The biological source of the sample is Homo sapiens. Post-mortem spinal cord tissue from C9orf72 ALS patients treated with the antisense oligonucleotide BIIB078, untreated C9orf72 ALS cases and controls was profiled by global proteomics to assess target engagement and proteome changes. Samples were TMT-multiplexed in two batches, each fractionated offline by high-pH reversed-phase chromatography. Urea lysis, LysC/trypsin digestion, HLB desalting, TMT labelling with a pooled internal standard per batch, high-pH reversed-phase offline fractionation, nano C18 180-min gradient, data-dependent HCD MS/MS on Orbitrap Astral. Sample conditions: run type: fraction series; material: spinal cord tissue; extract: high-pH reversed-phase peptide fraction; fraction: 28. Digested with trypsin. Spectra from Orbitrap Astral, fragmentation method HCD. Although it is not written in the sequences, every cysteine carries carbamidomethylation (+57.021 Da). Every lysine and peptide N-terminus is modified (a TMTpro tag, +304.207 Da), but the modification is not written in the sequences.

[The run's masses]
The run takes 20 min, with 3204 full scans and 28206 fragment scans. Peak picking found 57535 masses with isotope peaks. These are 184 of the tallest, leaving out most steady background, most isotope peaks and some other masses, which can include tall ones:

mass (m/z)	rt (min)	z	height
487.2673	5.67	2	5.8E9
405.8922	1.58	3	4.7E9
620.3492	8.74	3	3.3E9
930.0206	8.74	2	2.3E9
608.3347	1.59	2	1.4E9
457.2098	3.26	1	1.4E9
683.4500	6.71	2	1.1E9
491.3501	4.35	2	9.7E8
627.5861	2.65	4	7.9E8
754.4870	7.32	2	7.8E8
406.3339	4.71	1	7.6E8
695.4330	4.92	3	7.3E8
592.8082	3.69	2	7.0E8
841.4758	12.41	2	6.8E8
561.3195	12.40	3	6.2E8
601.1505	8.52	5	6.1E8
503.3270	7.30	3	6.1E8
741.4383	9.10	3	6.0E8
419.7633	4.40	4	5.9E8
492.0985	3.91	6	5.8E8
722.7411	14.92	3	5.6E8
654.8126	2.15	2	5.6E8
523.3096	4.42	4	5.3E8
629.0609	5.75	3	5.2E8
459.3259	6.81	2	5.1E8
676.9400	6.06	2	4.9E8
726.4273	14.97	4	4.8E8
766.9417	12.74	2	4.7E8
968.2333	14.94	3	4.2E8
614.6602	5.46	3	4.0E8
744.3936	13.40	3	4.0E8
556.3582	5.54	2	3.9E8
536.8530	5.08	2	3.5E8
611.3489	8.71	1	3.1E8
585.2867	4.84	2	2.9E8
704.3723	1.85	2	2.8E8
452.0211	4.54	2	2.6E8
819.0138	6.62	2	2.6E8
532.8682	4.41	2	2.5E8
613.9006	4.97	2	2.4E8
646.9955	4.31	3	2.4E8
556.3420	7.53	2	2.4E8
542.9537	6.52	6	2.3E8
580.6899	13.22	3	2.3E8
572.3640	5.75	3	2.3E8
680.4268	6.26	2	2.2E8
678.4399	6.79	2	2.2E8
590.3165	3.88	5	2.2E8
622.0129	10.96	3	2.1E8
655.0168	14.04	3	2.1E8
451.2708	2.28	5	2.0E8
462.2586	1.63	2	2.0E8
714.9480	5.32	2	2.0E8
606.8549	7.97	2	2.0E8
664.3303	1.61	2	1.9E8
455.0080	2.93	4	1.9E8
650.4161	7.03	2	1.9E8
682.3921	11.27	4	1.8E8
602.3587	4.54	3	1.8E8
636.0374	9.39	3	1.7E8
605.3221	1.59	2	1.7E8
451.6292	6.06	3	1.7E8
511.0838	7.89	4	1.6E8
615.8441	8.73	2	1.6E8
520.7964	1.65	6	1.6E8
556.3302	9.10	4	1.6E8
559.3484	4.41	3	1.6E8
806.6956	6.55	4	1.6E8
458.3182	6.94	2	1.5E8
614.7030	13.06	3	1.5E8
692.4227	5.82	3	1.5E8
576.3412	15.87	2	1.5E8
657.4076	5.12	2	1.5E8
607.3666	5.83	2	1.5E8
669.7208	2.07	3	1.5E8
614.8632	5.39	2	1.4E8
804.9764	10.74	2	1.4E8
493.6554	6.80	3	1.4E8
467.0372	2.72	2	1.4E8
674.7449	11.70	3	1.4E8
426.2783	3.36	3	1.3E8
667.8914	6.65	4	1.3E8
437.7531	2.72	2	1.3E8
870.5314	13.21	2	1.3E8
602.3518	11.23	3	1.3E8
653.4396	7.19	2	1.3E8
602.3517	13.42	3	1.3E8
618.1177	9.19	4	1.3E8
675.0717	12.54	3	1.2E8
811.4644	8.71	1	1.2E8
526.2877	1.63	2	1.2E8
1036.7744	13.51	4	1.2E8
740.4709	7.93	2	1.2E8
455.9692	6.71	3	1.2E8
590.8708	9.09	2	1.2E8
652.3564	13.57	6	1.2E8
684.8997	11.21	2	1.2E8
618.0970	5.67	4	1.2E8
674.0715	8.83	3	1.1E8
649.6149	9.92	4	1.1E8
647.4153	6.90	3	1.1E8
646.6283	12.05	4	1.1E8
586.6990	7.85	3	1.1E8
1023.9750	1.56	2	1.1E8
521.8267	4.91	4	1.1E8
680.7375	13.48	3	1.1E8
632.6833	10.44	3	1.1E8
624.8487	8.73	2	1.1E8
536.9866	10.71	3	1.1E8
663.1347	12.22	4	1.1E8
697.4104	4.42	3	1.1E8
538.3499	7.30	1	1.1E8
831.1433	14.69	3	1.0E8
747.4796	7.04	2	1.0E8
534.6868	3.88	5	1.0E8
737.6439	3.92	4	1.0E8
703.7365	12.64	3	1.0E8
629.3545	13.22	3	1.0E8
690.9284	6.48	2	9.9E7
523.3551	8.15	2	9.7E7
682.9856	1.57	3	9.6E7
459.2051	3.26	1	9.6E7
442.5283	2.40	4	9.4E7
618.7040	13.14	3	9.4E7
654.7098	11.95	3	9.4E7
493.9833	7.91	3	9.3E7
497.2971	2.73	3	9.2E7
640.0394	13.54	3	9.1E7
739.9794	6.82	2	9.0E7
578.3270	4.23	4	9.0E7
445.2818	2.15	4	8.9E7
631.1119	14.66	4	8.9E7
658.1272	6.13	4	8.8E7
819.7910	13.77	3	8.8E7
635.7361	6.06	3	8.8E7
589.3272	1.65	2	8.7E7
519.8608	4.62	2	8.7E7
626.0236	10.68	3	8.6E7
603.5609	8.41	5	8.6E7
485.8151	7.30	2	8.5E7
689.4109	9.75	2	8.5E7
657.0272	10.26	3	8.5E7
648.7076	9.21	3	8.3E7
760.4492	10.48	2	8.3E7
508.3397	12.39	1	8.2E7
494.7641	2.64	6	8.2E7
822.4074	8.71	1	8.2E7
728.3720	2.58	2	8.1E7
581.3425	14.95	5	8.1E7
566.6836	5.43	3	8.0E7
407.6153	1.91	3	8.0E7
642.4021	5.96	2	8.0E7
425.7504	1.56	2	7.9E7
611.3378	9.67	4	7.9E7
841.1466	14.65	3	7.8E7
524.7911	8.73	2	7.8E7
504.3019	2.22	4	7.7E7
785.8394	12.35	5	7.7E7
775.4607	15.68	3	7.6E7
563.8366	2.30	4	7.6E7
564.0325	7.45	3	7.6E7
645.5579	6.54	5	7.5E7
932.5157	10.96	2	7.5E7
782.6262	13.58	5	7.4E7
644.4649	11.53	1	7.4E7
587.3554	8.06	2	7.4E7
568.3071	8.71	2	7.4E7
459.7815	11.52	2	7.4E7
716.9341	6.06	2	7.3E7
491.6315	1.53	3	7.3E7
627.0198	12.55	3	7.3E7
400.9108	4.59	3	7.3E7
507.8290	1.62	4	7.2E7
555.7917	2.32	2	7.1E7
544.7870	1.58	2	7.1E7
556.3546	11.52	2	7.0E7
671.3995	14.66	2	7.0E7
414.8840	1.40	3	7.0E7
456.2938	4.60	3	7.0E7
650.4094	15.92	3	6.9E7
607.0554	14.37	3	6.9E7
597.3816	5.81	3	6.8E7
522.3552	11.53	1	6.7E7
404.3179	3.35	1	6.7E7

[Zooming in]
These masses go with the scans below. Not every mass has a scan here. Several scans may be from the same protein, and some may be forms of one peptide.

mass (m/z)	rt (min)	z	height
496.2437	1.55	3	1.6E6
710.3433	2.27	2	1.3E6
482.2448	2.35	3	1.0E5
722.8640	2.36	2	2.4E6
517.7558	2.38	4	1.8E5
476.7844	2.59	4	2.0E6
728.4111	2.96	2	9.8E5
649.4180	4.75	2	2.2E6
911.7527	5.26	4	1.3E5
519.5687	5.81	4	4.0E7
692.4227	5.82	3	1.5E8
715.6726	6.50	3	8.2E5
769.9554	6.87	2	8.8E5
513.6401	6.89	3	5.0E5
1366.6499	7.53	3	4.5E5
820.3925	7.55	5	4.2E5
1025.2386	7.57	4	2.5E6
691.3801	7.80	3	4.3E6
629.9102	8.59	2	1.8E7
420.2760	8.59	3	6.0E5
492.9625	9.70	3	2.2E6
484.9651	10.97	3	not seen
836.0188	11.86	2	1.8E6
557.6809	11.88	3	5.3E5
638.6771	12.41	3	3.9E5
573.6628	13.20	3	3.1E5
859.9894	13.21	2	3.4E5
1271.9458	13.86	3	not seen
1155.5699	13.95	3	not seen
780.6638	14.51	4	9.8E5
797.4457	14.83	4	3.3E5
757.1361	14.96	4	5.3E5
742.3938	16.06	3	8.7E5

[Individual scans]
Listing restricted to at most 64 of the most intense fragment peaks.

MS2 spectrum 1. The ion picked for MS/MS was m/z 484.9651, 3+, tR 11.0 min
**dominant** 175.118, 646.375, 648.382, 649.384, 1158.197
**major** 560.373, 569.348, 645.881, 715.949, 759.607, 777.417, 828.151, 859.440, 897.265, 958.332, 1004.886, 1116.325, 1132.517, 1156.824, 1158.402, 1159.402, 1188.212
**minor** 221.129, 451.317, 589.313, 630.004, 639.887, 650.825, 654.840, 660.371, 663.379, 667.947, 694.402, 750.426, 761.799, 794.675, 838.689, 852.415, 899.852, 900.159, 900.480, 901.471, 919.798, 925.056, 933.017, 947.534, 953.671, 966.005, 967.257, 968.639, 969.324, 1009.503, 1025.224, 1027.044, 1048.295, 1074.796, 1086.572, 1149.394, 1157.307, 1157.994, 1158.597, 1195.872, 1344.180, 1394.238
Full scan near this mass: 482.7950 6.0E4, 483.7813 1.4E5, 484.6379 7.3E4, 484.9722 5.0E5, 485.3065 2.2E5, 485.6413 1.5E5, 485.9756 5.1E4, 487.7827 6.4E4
Peak assignments: -
Top hit: not identified

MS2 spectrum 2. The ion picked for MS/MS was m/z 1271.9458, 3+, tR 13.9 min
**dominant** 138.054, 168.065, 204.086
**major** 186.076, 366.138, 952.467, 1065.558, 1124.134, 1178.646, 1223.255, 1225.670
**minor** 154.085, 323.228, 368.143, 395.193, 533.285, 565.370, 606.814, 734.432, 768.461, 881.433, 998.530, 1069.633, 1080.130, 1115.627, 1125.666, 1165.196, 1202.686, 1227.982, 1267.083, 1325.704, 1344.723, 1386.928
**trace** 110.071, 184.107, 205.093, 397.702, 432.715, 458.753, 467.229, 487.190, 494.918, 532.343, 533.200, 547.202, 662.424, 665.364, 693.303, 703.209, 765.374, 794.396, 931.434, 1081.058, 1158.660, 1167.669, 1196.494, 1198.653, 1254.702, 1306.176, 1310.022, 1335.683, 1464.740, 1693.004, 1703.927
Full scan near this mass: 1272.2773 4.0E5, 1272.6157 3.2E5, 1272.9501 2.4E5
Peak assignments:
HexNAc fragment 138.054
HexNAc-2H2O 168.065
HexNAc-H2O 186.076
HexNAc 204.086
HexHexNAc 366.138
y2 565.370
b3 665.364
b4 794.396
b5 881.433
b6 952.467
b7 1065.558
y6 1069.633
Y0 2+ 1124.134
b8 1178.646
Y1 2+ 1225.670
b9 1325.704
Top hit: MTQESALIFPFLNK carrying about 1566 Da of N-glycan of unsettled composition, taking the precursor as the M+1 isotope peak
Confidence in the match: highly likely

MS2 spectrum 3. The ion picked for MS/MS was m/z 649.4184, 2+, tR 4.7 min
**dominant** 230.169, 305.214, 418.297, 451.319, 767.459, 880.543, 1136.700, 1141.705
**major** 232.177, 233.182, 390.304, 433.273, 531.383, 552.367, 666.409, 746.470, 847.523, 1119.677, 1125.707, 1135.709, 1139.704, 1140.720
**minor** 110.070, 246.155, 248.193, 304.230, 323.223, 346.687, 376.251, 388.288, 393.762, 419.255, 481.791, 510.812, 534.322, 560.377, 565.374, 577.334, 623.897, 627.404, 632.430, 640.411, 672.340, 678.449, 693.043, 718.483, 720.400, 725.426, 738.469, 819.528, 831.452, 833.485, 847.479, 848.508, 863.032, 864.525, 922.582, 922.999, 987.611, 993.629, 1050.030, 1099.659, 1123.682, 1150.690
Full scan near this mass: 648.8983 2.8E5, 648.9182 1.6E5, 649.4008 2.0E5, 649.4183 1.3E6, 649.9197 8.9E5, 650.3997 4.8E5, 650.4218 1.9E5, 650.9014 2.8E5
Peak assignments:
cleaved tag 305.214
a1 390.304
b1 418.297
y1 451.319
b2 531.383
prec-H2O 2+ 640.411
y5 767.459
a6 819.528
b6 847.523
y6 880.543
Top hit: ILSTAGK
Confidence in the match: about even
Other candidates: LLASSAK, less likely
Different peptides fit this precursor.

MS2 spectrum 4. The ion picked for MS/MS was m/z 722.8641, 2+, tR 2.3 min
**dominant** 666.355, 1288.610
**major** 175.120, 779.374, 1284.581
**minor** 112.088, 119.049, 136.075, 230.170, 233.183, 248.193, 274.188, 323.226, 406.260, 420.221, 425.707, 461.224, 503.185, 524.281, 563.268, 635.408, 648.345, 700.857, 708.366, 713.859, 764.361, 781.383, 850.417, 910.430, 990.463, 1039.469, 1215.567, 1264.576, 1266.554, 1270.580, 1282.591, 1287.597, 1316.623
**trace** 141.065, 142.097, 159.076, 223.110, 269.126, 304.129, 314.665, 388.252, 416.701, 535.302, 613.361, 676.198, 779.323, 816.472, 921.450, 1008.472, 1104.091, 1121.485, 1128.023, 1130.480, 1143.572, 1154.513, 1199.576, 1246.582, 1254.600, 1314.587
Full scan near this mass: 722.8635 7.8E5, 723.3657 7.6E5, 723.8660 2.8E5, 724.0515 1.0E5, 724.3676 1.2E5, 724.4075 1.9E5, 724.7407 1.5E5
Peak assignments:
R-NH3 immonium 112.088
Y immonium 136.075
int AS-H2O 141.065
int AS 159.076
y1 175.120
y2 274.188
b1 406.260
y3-NH3 420.221
y4 524.281
b2 535.302
y6-H2O 648.345
y6 666.355
prec-H2O 2+ 713.859
y7-NH3 764.361
b4 779.374
y7 781.383
b5 850.417
y8 910.430
b6 921.450
b7-H2O 990.463
b7 1008.472
y9 1039.469
Top hit: TEEDAASYVR
Confidence in the match: almost certain

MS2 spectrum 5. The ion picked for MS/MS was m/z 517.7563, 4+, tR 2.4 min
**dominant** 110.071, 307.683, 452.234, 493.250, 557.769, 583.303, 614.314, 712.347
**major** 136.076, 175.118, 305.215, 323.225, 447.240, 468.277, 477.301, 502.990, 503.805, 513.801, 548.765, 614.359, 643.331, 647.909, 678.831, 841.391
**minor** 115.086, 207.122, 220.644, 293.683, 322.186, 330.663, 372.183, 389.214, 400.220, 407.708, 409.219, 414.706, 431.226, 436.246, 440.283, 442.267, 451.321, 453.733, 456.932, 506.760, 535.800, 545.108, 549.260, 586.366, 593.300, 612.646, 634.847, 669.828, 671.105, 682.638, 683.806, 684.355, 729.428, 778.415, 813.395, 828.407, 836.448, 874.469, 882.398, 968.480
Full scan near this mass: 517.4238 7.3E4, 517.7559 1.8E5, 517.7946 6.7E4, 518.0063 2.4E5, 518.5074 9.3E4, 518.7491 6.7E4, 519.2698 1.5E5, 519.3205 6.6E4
Peak assignments:
H immonium 110.071
Y immonium 136.076
y1 175.118
cleaved tag 305.215
y2 322.186
y9 3+ 372.183
y6 2+ 400.220
y3 409.219
a1 440.283
b1 468.277
y8 2+ 493.250
y9-H2O 2+ 548.765
y9-NH3 2+ 549.260
y9 2+ 557.769
b2 583.303
y10 2+ 614.314
y5 643.331
y11-H2O 2+ 669.828
y11 2+ 678.831
a3 684.355
b3 712.347
a4 813.395
b4 841.391
Top hit: YDEELEGERPHSFR
Confidence in the match: almost certain

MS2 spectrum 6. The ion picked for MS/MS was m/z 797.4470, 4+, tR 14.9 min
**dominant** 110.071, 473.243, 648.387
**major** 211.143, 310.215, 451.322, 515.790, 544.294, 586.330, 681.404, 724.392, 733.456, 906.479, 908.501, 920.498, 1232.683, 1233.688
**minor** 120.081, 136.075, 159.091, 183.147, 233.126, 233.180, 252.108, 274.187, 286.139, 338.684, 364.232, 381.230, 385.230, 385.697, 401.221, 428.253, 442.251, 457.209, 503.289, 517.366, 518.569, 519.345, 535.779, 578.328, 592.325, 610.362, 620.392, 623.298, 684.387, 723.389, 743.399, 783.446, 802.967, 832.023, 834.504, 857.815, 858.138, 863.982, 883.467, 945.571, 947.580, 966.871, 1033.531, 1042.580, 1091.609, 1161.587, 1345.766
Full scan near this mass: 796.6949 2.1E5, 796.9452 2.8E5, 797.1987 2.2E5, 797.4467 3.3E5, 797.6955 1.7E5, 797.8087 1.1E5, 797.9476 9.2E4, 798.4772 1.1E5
Peak assignments:
H immonium 110.071
Y immonium 136.075
W immonium 159.091
int LLH 364.232
y5 473.243
b2 519.345
y6 586.330
a3 620.392
b3 648.387
y7 723.389
y7 13C 724.392
b5 908.501
y11 1232.683
y11 13C 1233.688
y12 1345.766
Top hit: TLEPYPLVIAGEHNIPWLLHLPGSGR selected as M+3
Confidence in the match: highly likely

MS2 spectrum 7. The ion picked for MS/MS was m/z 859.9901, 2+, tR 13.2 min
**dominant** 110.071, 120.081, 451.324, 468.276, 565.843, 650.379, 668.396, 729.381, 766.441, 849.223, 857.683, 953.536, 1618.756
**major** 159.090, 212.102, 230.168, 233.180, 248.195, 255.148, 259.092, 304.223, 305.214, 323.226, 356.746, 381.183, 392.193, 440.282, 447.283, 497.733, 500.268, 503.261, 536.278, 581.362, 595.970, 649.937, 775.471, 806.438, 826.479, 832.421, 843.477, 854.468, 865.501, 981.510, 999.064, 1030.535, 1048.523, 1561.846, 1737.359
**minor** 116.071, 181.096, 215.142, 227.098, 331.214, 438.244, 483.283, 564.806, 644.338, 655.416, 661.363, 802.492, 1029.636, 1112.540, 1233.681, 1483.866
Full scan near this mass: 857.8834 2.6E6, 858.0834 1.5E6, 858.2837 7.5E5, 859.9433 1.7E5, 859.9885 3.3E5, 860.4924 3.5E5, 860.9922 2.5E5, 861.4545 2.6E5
Peak assignments:
W immonium 159.090
cleaved tag 305.214
a1 440.282
y1 451.324
b1 468.276
b2 581.362
b3-H2O 650.379
b3 668.396
y3 766.441
a4 826.479
b4 854.468
y4 865.501
b5 953.536
y7-H2O 1233.681
Top hit: YLSWVEWK
Confidence in the match: almost certain

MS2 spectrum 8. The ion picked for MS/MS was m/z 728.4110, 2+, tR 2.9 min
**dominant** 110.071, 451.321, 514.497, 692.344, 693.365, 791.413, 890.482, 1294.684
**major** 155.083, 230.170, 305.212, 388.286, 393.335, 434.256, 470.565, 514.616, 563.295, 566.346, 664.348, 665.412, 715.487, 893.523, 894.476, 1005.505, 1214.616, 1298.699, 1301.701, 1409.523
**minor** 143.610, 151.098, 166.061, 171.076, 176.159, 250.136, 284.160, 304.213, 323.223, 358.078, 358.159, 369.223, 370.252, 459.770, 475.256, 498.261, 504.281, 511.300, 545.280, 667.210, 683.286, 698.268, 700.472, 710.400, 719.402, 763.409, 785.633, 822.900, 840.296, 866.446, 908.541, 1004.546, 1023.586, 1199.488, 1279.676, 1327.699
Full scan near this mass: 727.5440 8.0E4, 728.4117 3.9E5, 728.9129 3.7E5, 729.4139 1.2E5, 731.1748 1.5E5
Peak assignments:
cleaved tag 305.212
int EEV 358.159
b1 434.256
y1 451.321
b2-H2O 545.280
b2 563.295
y2 566.346
a3 664.348
y3 665.412
b3 692.344
prec-H2O 2+ 719.402
b4 791.413
b5 890.482
y5 893.523
y6-H2O 1004.546
b6 1005.505
Top hit: EEEVVDK
Confidence in the match: almost certain

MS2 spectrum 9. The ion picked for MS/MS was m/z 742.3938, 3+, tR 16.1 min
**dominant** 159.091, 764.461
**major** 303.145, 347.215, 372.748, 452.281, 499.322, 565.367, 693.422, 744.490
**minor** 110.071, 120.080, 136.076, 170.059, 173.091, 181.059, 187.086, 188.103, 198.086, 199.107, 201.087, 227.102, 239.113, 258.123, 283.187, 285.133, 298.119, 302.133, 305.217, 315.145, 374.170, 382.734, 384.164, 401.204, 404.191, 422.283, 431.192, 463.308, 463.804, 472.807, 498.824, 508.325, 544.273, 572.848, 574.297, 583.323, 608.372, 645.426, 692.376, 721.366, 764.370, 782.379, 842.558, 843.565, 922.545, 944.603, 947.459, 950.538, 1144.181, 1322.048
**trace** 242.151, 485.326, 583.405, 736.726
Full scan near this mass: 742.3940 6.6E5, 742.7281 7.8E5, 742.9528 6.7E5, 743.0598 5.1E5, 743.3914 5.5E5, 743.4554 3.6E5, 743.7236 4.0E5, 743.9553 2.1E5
Peak assignments:
H immonium 110.071
F immonium 120.080
W immonium 159.091
int PE-CO 199.107
int PE 227.102
int TH 239.113
int IQ 242.151
int AW 258.123
y2-H2O 285.133
y2 303.145
int WQ 315.145
int PEF 374.170
y3 404.191
int PEFG 431.192
b1 452.281
int PEFGI 544.273
b2 565.367
y5 574.297
b3 693.422
y6 721.366
b4 764.461
a5 922.545
y8 947.459
b5 950.538
Top hit: FIQAWQSLPEFGITHF
Confidence in the match: almost certain

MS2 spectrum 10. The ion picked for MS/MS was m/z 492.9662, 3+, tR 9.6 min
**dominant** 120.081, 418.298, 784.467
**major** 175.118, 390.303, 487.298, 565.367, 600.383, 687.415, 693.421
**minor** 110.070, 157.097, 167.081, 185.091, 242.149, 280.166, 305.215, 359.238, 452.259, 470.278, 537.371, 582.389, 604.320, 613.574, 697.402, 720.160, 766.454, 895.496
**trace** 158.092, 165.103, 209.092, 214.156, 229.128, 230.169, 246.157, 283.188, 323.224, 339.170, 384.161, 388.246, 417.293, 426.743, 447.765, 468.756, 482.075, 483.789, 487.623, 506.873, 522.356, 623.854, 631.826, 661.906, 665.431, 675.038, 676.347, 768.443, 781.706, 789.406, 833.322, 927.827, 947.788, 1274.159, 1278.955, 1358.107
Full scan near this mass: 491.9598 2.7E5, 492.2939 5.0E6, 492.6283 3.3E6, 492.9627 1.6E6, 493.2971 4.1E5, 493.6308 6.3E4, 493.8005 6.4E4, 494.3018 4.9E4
Peak assignments:
F immonium 120.081
int PS-CO 157.097
y1-NH3 158.092
int PS-H2O 167.081
y1 175.118
int PS 185.091
int IQ-CO 214.156
y2-NH3 229.128
int IQ 242.149
y2 246.157
cleaved tag 305.215
y3 359.238
a1 390.303
b1 418.298
y8-H2O 2+ 447.765
y4-NH3 470.278
y4 487.298
a2 537.371
b2 565.367
y5 600.383
a3 665.431
y6 687.415
b3 693.421
y7-H2O 766.454
y7 784.467
y8-NH3 895.496
Top hit: LFQPSIQLAR
Confidence in the match: almost certain

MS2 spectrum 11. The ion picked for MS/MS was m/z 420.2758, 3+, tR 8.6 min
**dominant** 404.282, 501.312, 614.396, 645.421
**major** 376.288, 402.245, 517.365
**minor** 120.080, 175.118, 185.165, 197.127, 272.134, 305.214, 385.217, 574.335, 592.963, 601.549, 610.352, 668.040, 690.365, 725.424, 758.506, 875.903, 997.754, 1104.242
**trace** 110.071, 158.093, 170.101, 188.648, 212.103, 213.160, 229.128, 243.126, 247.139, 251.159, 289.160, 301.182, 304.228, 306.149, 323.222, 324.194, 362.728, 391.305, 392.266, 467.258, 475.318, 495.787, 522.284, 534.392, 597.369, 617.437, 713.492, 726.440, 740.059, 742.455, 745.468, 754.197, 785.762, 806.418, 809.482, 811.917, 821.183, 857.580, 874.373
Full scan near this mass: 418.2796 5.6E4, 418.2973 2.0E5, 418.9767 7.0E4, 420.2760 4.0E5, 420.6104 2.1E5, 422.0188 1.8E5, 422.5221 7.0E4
Peak assignments:
y1-NH3 158.093
y1 175.118
int IV-CO 185.165
int IV 213.160
y4 2+ 251.159
y2-NH3 272.134
y2 289.160
cleaved tag 305.214
a1 376.288
y3-NH3 385.217
y3 402.245
b1 404.282
y4 501.312
b2 517.365
y5-NH3 597.369
y5 614.396
b3 645.421
y6-NH3 725.424
y6 742.455
b4 758.506
b5 857.580
Top hit: VIQIVINR
Confidence in the match: almost certain

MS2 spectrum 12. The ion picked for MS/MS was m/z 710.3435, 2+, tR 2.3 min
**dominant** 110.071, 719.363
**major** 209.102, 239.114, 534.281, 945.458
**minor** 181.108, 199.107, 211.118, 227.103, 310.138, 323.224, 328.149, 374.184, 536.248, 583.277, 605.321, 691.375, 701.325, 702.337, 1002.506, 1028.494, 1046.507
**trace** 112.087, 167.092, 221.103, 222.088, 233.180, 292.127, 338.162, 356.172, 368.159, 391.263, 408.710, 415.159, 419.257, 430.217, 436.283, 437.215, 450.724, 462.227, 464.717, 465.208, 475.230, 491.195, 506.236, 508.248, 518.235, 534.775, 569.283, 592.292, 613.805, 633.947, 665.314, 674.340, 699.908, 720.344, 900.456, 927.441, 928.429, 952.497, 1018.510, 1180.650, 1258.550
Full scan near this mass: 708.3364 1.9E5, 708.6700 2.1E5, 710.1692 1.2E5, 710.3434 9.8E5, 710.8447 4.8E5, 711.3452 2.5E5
Peak assignments:
H immonium 110.071
int HA-CO 181.108
int PE-CO 199.107
int HA 209.102
int TH-CO 211.118
int TH-H2O 221.103
int PE 227.103
int TH 239.114
int PET-H2O 310.138
int PET 328.149
y3-H2O 356.172
int ETH 368.159
y3 374.184
a1 391.263
b1 419.257
int PETH 465.208
y4 475.230
b2 534.281
int PETHA 536.248
b8-H2O 2+ 583.277
b8 2+ 592.292
b3 605.321
y6 701.325
b4-NH3 702.337
b4 719.363
b6-H2O 927.441
b6-NH3 928.429
b6 945.458
a7 1018.510
b7-H2O 1028.494
b7 1046.507
Top hit: NDANPETHAF
Confidence in the match: almost certain

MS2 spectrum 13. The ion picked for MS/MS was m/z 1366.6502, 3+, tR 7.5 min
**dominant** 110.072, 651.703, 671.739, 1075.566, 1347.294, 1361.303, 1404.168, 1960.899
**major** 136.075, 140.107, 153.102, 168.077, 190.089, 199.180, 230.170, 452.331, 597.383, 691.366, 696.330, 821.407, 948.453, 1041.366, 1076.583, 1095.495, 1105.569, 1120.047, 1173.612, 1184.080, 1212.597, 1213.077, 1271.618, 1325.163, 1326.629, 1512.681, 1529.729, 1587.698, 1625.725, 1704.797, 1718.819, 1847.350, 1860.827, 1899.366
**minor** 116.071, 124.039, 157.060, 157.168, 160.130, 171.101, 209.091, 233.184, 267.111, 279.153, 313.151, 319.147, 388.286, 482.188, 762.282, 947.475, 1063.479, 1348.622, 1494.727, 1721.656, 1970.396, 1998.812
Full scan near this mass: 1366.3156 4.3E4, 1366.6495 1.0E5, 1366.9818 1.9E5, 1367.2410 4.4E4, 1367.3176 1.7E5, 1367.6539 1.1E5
Peak assignments:
b3 691.366
b5 948.453
b6 1063.479
y7 1075.566
b16 2+ 1184.080
b17 2+ 1212.597
b9 1348.622
y21 2+ 1404.168
y14 1860.827
Top hit: QEEEQDLDGEKGPSSEGPEEEDGEGFSFK
Confidence in the match: highly likely

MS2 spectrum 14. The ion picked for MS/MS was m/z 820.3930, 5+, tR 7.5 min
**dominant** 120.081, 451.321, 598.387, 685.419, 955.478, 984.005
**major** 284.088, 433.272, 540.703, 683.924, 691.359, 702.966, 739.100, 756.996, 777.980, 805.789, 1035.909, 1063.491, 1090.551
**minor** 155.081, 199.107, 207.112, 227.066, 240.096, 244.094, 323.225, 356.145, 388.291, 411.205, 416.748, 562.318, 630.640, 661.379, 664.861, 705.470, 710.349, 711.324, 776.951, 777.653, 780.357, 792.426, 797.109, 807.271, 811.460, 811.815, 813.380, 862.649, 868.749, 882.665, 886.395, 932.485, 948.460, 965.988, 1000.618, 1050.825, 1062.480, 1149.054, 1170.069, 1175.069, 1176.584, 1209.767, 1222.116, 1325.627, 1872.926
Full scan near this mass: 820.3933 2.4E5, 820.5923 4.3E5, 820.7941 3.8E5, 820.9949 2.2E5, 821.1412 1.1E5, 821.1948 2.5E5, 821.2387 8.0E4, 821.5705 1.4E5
The same neutral mass as scan 13, at another charge and at about the same time. Shared peaks include that scan's b3, b5 and b6.
Peak assignments:
F immonium 120.081
int GP 155.081
int QD 244.094
int PEE 356.145
y4 2+ 416.748
b1 433.272
y1 451.321
b2 562.318
y2 598.387
y3 685.419
b3 691.359
y11-H2O 2+ 780.357
b5 948.460
b11 2+ 955.478
b12 2+ 984.005
y24 3+ 1050.825
b6 1063.491
b16-H2O 2+ 1175.069
b7 1176.584
b19 2+ 1325.627
Top hit: QEEEQDLDGEKGPSSEGPEEEDGEGFSFK
Confidence in the match: highly likely

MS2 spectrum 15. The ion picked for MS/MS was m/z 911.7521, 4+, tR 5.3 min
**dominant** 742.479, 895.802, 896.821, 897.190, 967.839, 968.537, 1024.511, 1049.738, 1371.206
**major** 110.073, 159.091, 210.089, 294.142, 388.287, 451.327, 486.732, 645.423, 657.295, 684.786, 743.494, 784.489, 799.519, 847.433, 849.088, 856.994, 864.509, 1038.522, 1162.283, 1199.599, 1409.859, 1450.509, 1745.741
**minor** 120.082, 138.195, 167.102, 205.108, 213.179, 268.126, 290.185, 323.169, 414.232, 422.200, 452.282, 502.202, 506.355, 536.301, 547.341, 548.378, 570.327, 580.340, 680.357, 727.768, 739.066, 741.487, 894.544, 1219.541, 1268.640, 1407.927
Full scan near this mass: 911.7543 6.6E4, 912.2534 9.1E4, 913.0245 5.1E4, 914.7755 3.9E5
Peak assignments:
W immonium 159.091
y1 451.327
b3 536.301
y2 548.378
y3 645.423
y4 742.479
y9 2+ 784.489
b22 3+ 967.839
b7 1038.522
b20 2+ 1199.599
Top hit: GSSSWQTSRPPAQGASWPPQAKPPPK selected as M+1
Confidence in the match: highly likely

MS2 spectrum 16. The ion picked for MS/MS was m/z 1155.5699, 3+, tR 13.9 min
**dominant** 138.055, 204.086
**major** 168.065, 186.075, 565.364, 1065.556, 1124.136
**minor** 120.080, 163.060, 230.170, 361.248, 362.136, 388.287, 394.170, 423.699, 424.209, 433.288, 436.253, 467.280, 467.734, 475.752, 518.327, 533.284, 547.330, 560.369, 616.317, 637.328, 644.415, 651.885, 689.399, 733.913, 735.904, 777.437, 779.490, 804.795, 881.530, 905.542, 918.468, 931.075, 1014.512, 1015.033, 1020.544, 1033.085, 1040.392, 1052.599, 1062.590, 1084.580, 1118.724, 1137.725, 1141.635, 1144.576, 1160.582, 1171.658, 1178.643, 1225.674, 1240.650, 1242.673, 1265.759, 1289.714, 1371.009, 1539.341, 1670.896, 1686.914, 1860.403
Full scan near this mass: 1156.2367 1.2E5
Peak assignments:
F immonium 120.080
HexNAc fragment 138.055
HexNAc-2H2O 168.065
HexNAc-H2O 186.075
HexNAc 204.086
b1 436.253
y2 565.364
y5-NH3 905.542
y6-NH3 1052.599
b7 1065.556
Y0 2+ 1124.136
b8 1178.643
Y1 2+ 1225.674
Top hit: MTQESALIFPFLNK with an N-glycan of about 1216 Da, composition not settled, taking the precursor as the M+1 isotope peak
Confidence in the match: highly likely

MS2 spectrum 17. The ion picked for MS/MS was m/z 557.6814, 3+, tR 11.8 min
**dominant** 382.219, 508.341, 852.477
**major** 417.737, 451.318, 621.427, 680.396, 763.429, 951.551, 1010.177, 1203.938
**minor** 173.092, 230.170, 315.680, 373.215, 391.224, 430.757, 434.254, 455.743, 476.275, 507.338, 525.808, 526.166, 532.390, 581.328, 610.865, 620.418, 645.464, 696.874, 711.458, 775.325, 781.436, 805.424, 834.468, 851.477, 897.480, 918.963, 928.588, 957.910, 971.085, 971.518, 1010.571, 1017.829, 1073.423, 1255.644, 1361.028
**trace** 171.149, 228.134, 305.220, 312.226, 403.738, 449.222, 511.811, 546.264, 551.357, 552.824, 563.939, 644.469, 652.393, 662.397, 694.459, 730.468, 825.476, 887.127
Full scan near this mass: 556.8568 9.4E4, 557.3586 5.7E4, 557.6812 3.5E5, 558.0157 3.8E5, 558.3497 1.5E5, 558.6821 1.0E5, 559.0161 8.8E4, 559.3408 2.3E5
Peak assignments:
int TA 173.092
int VVL 312.226
b1 434.254
y1 451.318
y2 508.341
b2 581.328
y3 621.427
a3 652.393
b3 680.396
b4-H2O 763.429
b4 781.436
b5-H2O 834.468
b5 852.477
b6 951.551
Top hit: EFVTAVVLGK
Confidence in the match: almost certain

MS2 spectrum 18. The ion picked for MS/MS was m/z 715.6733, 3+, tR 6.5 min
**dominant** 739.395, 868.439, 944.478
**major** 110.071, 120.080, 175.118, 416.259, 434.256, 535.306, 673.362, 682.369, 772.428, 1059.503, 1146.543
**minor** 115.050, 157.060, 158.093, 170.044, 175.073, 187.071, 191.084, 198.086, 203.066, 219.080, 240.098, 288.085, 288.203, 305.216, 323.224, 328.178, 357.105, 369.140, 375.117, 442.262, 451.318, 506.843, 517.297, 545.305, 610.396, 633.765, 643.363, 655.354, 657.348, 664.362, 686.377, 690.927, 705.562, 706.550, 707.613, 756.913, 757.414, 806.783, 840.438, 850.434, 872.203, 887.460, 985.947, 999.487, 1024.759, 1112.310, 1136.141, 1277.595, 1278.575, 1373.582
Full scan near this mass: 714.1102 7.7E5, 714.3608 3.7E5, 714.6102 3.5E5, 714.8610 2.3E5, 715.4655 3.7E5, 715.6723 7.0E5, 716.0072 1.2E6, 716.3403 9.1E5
Peak assignments:
F immonium 120.080
y1-NH3 158.093
int SD-CO 175.073
y1 175.118
int GE 187.071
int MS-CO 191.084
int SD 203.066
int MS 219.080
int DGD 288.085
y2 288.203
cleaved tag 305.216
y5-H2O 2+ 328.178
int SDGD 375.117
y3 416.259
b1 434.256
b2-H2O 517.297
b2 535.306
y4 545.305
y5-H2O 655.354
b3-H2O 664.362
y5 673.362
b3 682.369
b4 739.395
y6 772.428
a5 840.438
b5-H2O 850.434
b5 868.439
y7 887.460
y8 944.478
b6 999.487
y9 1059.503
y10 1146.543
y11 1277.595
b10 1373.582
Top hit: ETFGEMSDGDVQEQLR
Confidence in the match: almost certain

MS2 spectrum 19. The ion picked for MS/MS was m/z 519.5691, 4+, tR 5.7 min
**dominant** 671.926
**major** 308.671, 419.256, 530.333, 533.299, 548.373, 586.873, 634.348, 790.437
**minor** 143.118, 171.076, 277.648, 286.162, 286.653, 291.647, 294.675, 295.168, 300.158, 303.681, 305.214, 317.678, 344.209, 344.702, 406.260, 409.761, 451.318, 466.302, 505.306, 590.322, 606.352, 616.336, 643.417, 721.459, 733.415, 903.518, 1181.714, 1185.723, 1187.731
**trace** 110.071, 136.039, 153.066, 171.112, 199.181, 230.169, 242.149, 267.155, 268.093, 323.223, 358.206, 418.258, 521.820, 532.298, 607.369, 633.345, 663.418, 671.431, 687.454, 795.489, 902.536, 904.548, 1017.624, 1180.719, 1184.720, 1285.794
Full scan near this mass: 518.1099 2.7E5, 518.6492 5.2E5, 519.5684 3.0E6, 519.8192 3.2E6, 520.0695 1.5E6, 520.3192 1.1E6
Peak assignments:
int GL-CO 143.118
int GL 171.112
int IQ 242.149
cleaved tag 305.214
y4 2+ 409.761
b1 419.256
y1 451.318
y5 2+ 466.302
a2 505.306
y6-NH3 2+ 521.820
y6 2+ 530.333
b2 533.299
y2 548.373
y7 2+ 586.873
a3 606.352
b3-H2O 616.336
b3 634.348
y8 2+ 643.417
y9-NH3 2+ 663.418
y9 2+ 671.926
y10 2+ 721.459
b4 733.415
b5 790.437
b6 903.518
Top hit: NNTVGLIQLNRPK
Confidence in the match: almost certain

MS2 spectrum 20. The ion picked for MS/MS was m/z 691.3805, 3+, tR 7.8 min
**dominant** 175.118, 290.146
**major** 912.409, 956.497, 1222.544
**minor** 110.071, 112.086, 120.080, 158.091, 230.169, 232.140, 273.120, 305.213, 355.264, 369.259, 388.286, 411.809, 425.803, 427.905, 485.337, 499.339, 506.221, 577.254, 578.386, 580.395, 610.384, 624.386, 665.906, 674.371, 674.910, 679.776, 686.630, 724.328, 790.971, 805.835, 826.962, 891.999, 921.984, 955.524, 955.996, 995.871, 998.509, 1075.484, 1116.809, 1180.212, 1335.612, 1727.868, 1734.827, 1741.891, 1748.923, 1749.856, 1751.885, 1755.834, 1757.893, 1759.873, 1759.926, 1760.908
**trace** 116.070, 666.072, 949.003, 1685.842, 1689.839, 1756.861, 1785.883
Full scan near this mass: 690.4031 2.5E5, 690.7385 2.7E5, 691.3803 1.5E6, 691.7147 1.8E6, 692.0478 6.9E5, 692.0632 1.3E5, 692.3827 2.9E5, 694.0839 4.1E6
Peak assignments:
R-NH3 immonium 112.086
F immonium 120.080
y1-NH3 158.091
y1 175.118
y2-NH3 273.120
y2 290.146
cleaved tag 305.213
b1 2+ 369.259
b2 2+ 425.803
b3 2+ 499.339
y4 506.221
y5 577.254
b5 2+ 624.386
b6-H2O 2+ 665.906
b6 2+ 674.910
y6 724.328
b10 2+ 891.999
y8 912.409
y9 1075.484
y10 1222.544
y11 1335.612
Top hit: KLFYSTFATDDR
Confidence in the match: almost certain

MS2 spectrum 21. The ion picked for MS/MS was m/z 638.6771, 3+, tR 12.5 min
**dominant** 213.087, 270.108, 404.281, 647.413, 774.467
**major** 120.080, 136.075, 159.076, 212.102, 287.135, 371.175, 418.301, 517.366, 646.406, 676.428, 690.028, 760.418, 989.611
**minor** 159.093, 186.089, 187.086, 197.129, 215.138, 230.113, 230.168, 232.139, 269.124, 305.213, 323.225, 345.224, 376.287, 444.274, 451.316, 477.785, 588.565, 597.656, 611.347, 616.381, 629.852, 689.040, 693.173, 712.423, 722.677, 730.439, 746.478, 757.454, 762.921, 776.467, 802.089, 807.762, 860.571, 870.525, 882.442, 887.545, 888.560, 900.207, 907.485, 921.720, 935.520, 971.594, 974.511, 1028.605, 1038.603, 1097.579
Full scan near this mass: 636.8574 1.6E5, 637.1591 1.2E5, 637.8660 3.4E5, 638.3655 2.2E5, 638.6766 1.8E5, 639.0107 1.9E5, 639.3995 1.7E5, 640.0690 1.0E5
Peak assignments:
F immonium 120.080
Y immonium 136.075
y2 232.139
cleaved tag 305.213
y3 345.224
b1 418.301
b4-H2O 712.423
b4 730.439
y7 760.418
y8 907.485
Top hit: LPSQYNFAMNVLGR
Confidence in the match: highly likely

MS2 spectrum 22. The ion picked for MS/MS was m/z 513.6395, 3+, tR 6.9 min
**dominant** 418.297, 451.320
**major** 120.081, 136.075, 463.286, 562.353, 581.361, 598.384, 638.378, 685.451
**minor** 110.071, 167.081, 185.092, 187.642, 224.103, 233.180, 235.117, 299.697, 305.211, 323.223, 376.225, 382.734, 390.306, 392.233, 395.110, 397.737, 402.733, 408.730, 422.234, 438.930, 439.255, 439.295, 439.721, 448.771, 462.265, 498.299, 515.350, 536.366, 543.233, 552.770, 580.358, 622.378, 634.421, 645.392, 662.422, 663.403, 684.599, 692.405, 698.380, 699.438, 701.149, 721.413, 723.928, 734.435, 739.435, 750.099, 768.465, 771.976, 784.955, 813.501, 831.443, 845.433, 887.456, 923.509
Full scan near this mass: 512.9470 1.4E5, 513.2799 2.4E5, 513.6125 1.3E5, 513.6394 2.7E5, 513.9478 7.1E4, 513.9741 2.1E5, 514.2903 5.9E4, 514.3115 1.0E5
Peak assignments:
F immonium 120.081
Y immonium 136.075
y2 2+ 299.697
cleaved tag 305.211
a1 390.306
y4-NH3 2+ 392.233
b1 418.297
y1 451.320
b2 581.361
y2 598.384
b3 638.378
y3 699.438
b4-H2O 721.413
b4 739.435
b6-H2O 923.509
Top hit: LYGTTTFK
Confidence in the match: almost certain

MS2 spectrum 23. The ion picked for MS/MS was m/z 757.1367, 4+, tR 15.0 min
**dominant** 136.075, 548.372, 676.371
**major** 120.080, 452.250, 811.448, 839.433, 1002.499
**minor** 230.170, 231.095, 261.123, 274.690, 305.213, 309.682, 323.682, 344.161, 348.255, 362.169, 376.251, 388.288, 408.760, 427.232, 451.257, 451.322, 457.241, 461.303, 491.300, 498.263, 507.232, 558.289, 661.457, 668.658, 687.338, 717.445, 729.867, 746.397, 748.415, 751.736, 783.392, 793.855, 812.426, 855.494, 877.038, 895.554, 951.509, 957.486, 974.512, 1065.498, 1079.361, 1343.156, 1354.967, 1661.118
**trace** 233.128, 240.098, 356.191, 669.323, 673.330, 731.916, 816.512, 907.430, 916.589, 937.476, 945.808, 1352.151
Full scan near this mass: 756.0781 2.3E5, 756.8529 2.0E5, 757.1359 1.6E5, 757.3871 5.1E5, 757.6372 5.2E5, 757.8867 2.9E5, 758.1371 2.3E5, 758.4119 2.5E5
Peak assignments:
F immonium 120.080
Y immonium 136.075
int TE 231.095
int YP-CO 233.128
int YP 261.123
y2 2+ 274.690
cleaved tag 305.213
int PYT-H2O 344.161
a1 348.255
int PYT 362.169
b1 376.251
y1 451.322
y2 548.372
y3 661.457
b3 676.371
b4 839.433
y5 895.554
b5 1002.499
Top hit: AWNYYPYTITEYTCSFLPK
Confidence in the match: highly likely

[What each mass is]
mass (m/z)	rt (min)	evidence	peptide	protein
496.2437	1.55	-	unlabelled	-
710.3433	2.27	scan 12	NDANPETHAF	ACO2
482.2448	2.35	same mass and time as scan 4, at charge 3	TEEDAASYVR	PRKAR1A
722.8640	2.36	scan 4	TEEDAASYVR	PRKAR1A
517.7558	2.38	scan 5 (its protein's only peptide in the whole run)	YDEELEGERPHSFR	SART1 (rests on one peptide)
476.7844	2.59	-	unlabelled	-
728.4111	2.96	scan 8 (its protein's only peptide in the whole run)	EEEVVDK	POLR2A (rests on one peptide)
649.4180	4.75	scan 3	ILSTAGK (only a guess)	-
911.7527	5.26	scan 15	GSSSWQTSRPPAQGASWPPQAKPPPK selected as M+1	GAK
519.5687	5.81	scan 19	NNTVGLIQLNRPK	ECHS1
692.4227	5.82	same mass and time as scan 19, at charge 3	NNTVGLIQLNRPK	ECHS1
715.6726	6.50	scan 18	ETFGEMSDGDVQEQLR	MXRA7
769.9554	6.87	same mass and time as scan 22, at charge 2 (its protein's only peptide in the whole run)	LYGTTTFK	EXOC6B (rests on one peptide)
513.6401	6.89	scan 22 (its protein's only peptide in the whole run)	LYGTTTFK	EXOC6B (rests on one peptide)
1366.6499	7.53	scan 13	QEEEQDLDGEKGPSSEGPEEEDGEGFSFK	MXRA7
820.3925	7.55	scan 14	QEEEQDLDGEKGPSSEGPEEEDGEGFSFK	MXRA7
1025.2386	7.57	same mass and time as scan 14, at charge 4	QEEEQDLDGEKGPSSEGPEEEDGEGFSFK	MXRA7
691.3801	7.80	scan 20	KLFYSTFATDDR	ECHS1
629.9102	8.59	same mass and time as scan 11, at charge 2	VIQIVINR	AP2A2
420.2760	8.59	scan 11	VIQIVINR	AP2A2
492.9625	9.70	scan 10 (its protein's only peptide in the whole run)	LFQPSIQLAR	GGT1 (or a close relative) (rests on one peptide)
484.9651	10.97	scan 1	unlabelled	-
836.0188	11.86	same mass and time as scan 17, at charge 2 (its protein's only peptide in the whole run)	EFVTAVVLGK	DAGLA (rests on one peptide)
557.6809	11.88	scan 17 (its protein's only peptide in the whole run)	EFVTAVVLGK	DAGLA (rests on one peptide)
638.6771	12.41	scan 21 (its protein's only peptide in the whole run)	LPSQYNFAMNVLGR	NUP210 (rests on one peptide)
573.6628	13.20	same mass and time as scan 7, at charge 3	YLSWVEWK	PLIN2
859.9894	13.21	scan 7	YLSWVEWK	PLIN2
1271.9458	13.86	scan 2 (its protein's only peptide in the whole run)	MTQESALIFPFLNK with an N-glycan of about 1566 Da, composition not settled, taking the precursor as the M+1 isotope peak	CADM3 (rests on one peptide)
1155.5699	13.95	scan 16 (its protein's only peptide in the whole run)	MTQESALIFPFLNK plus an N-glycan near 1216 Da; its composition is open, taking the precursor as the M+1 isotope peak	CADM3 (rests on one peptide)
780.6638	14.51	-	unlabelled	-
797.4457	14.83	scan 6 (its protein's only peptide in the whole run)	TLEPYPLVIAGEHNIPWLLHLPGSGR selected as M+3	GGACT (rests on one peptide)
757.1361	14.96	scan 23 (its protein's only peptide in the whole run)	AWNYYPYTITEYTCSFLPK	PITPNC1 (rests on one peptide)
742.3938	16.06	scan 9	FIQAWQSLPEFGITHF	FERMT2

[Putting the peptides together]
- Scans 13, 14 and 18: 2 peptides of Matrix-remodeling-associated protein 7 (MXRA7, P84157). These scans cover residues 114-142 and 185-200 of its 204 residues.
- Scans 19 and 20: 2 peptides of Enoyl-CoA hydratase, mitochondrial (ECHS1, P30084). These scans cover residues 44-56 and 261-272 of its 290 residues.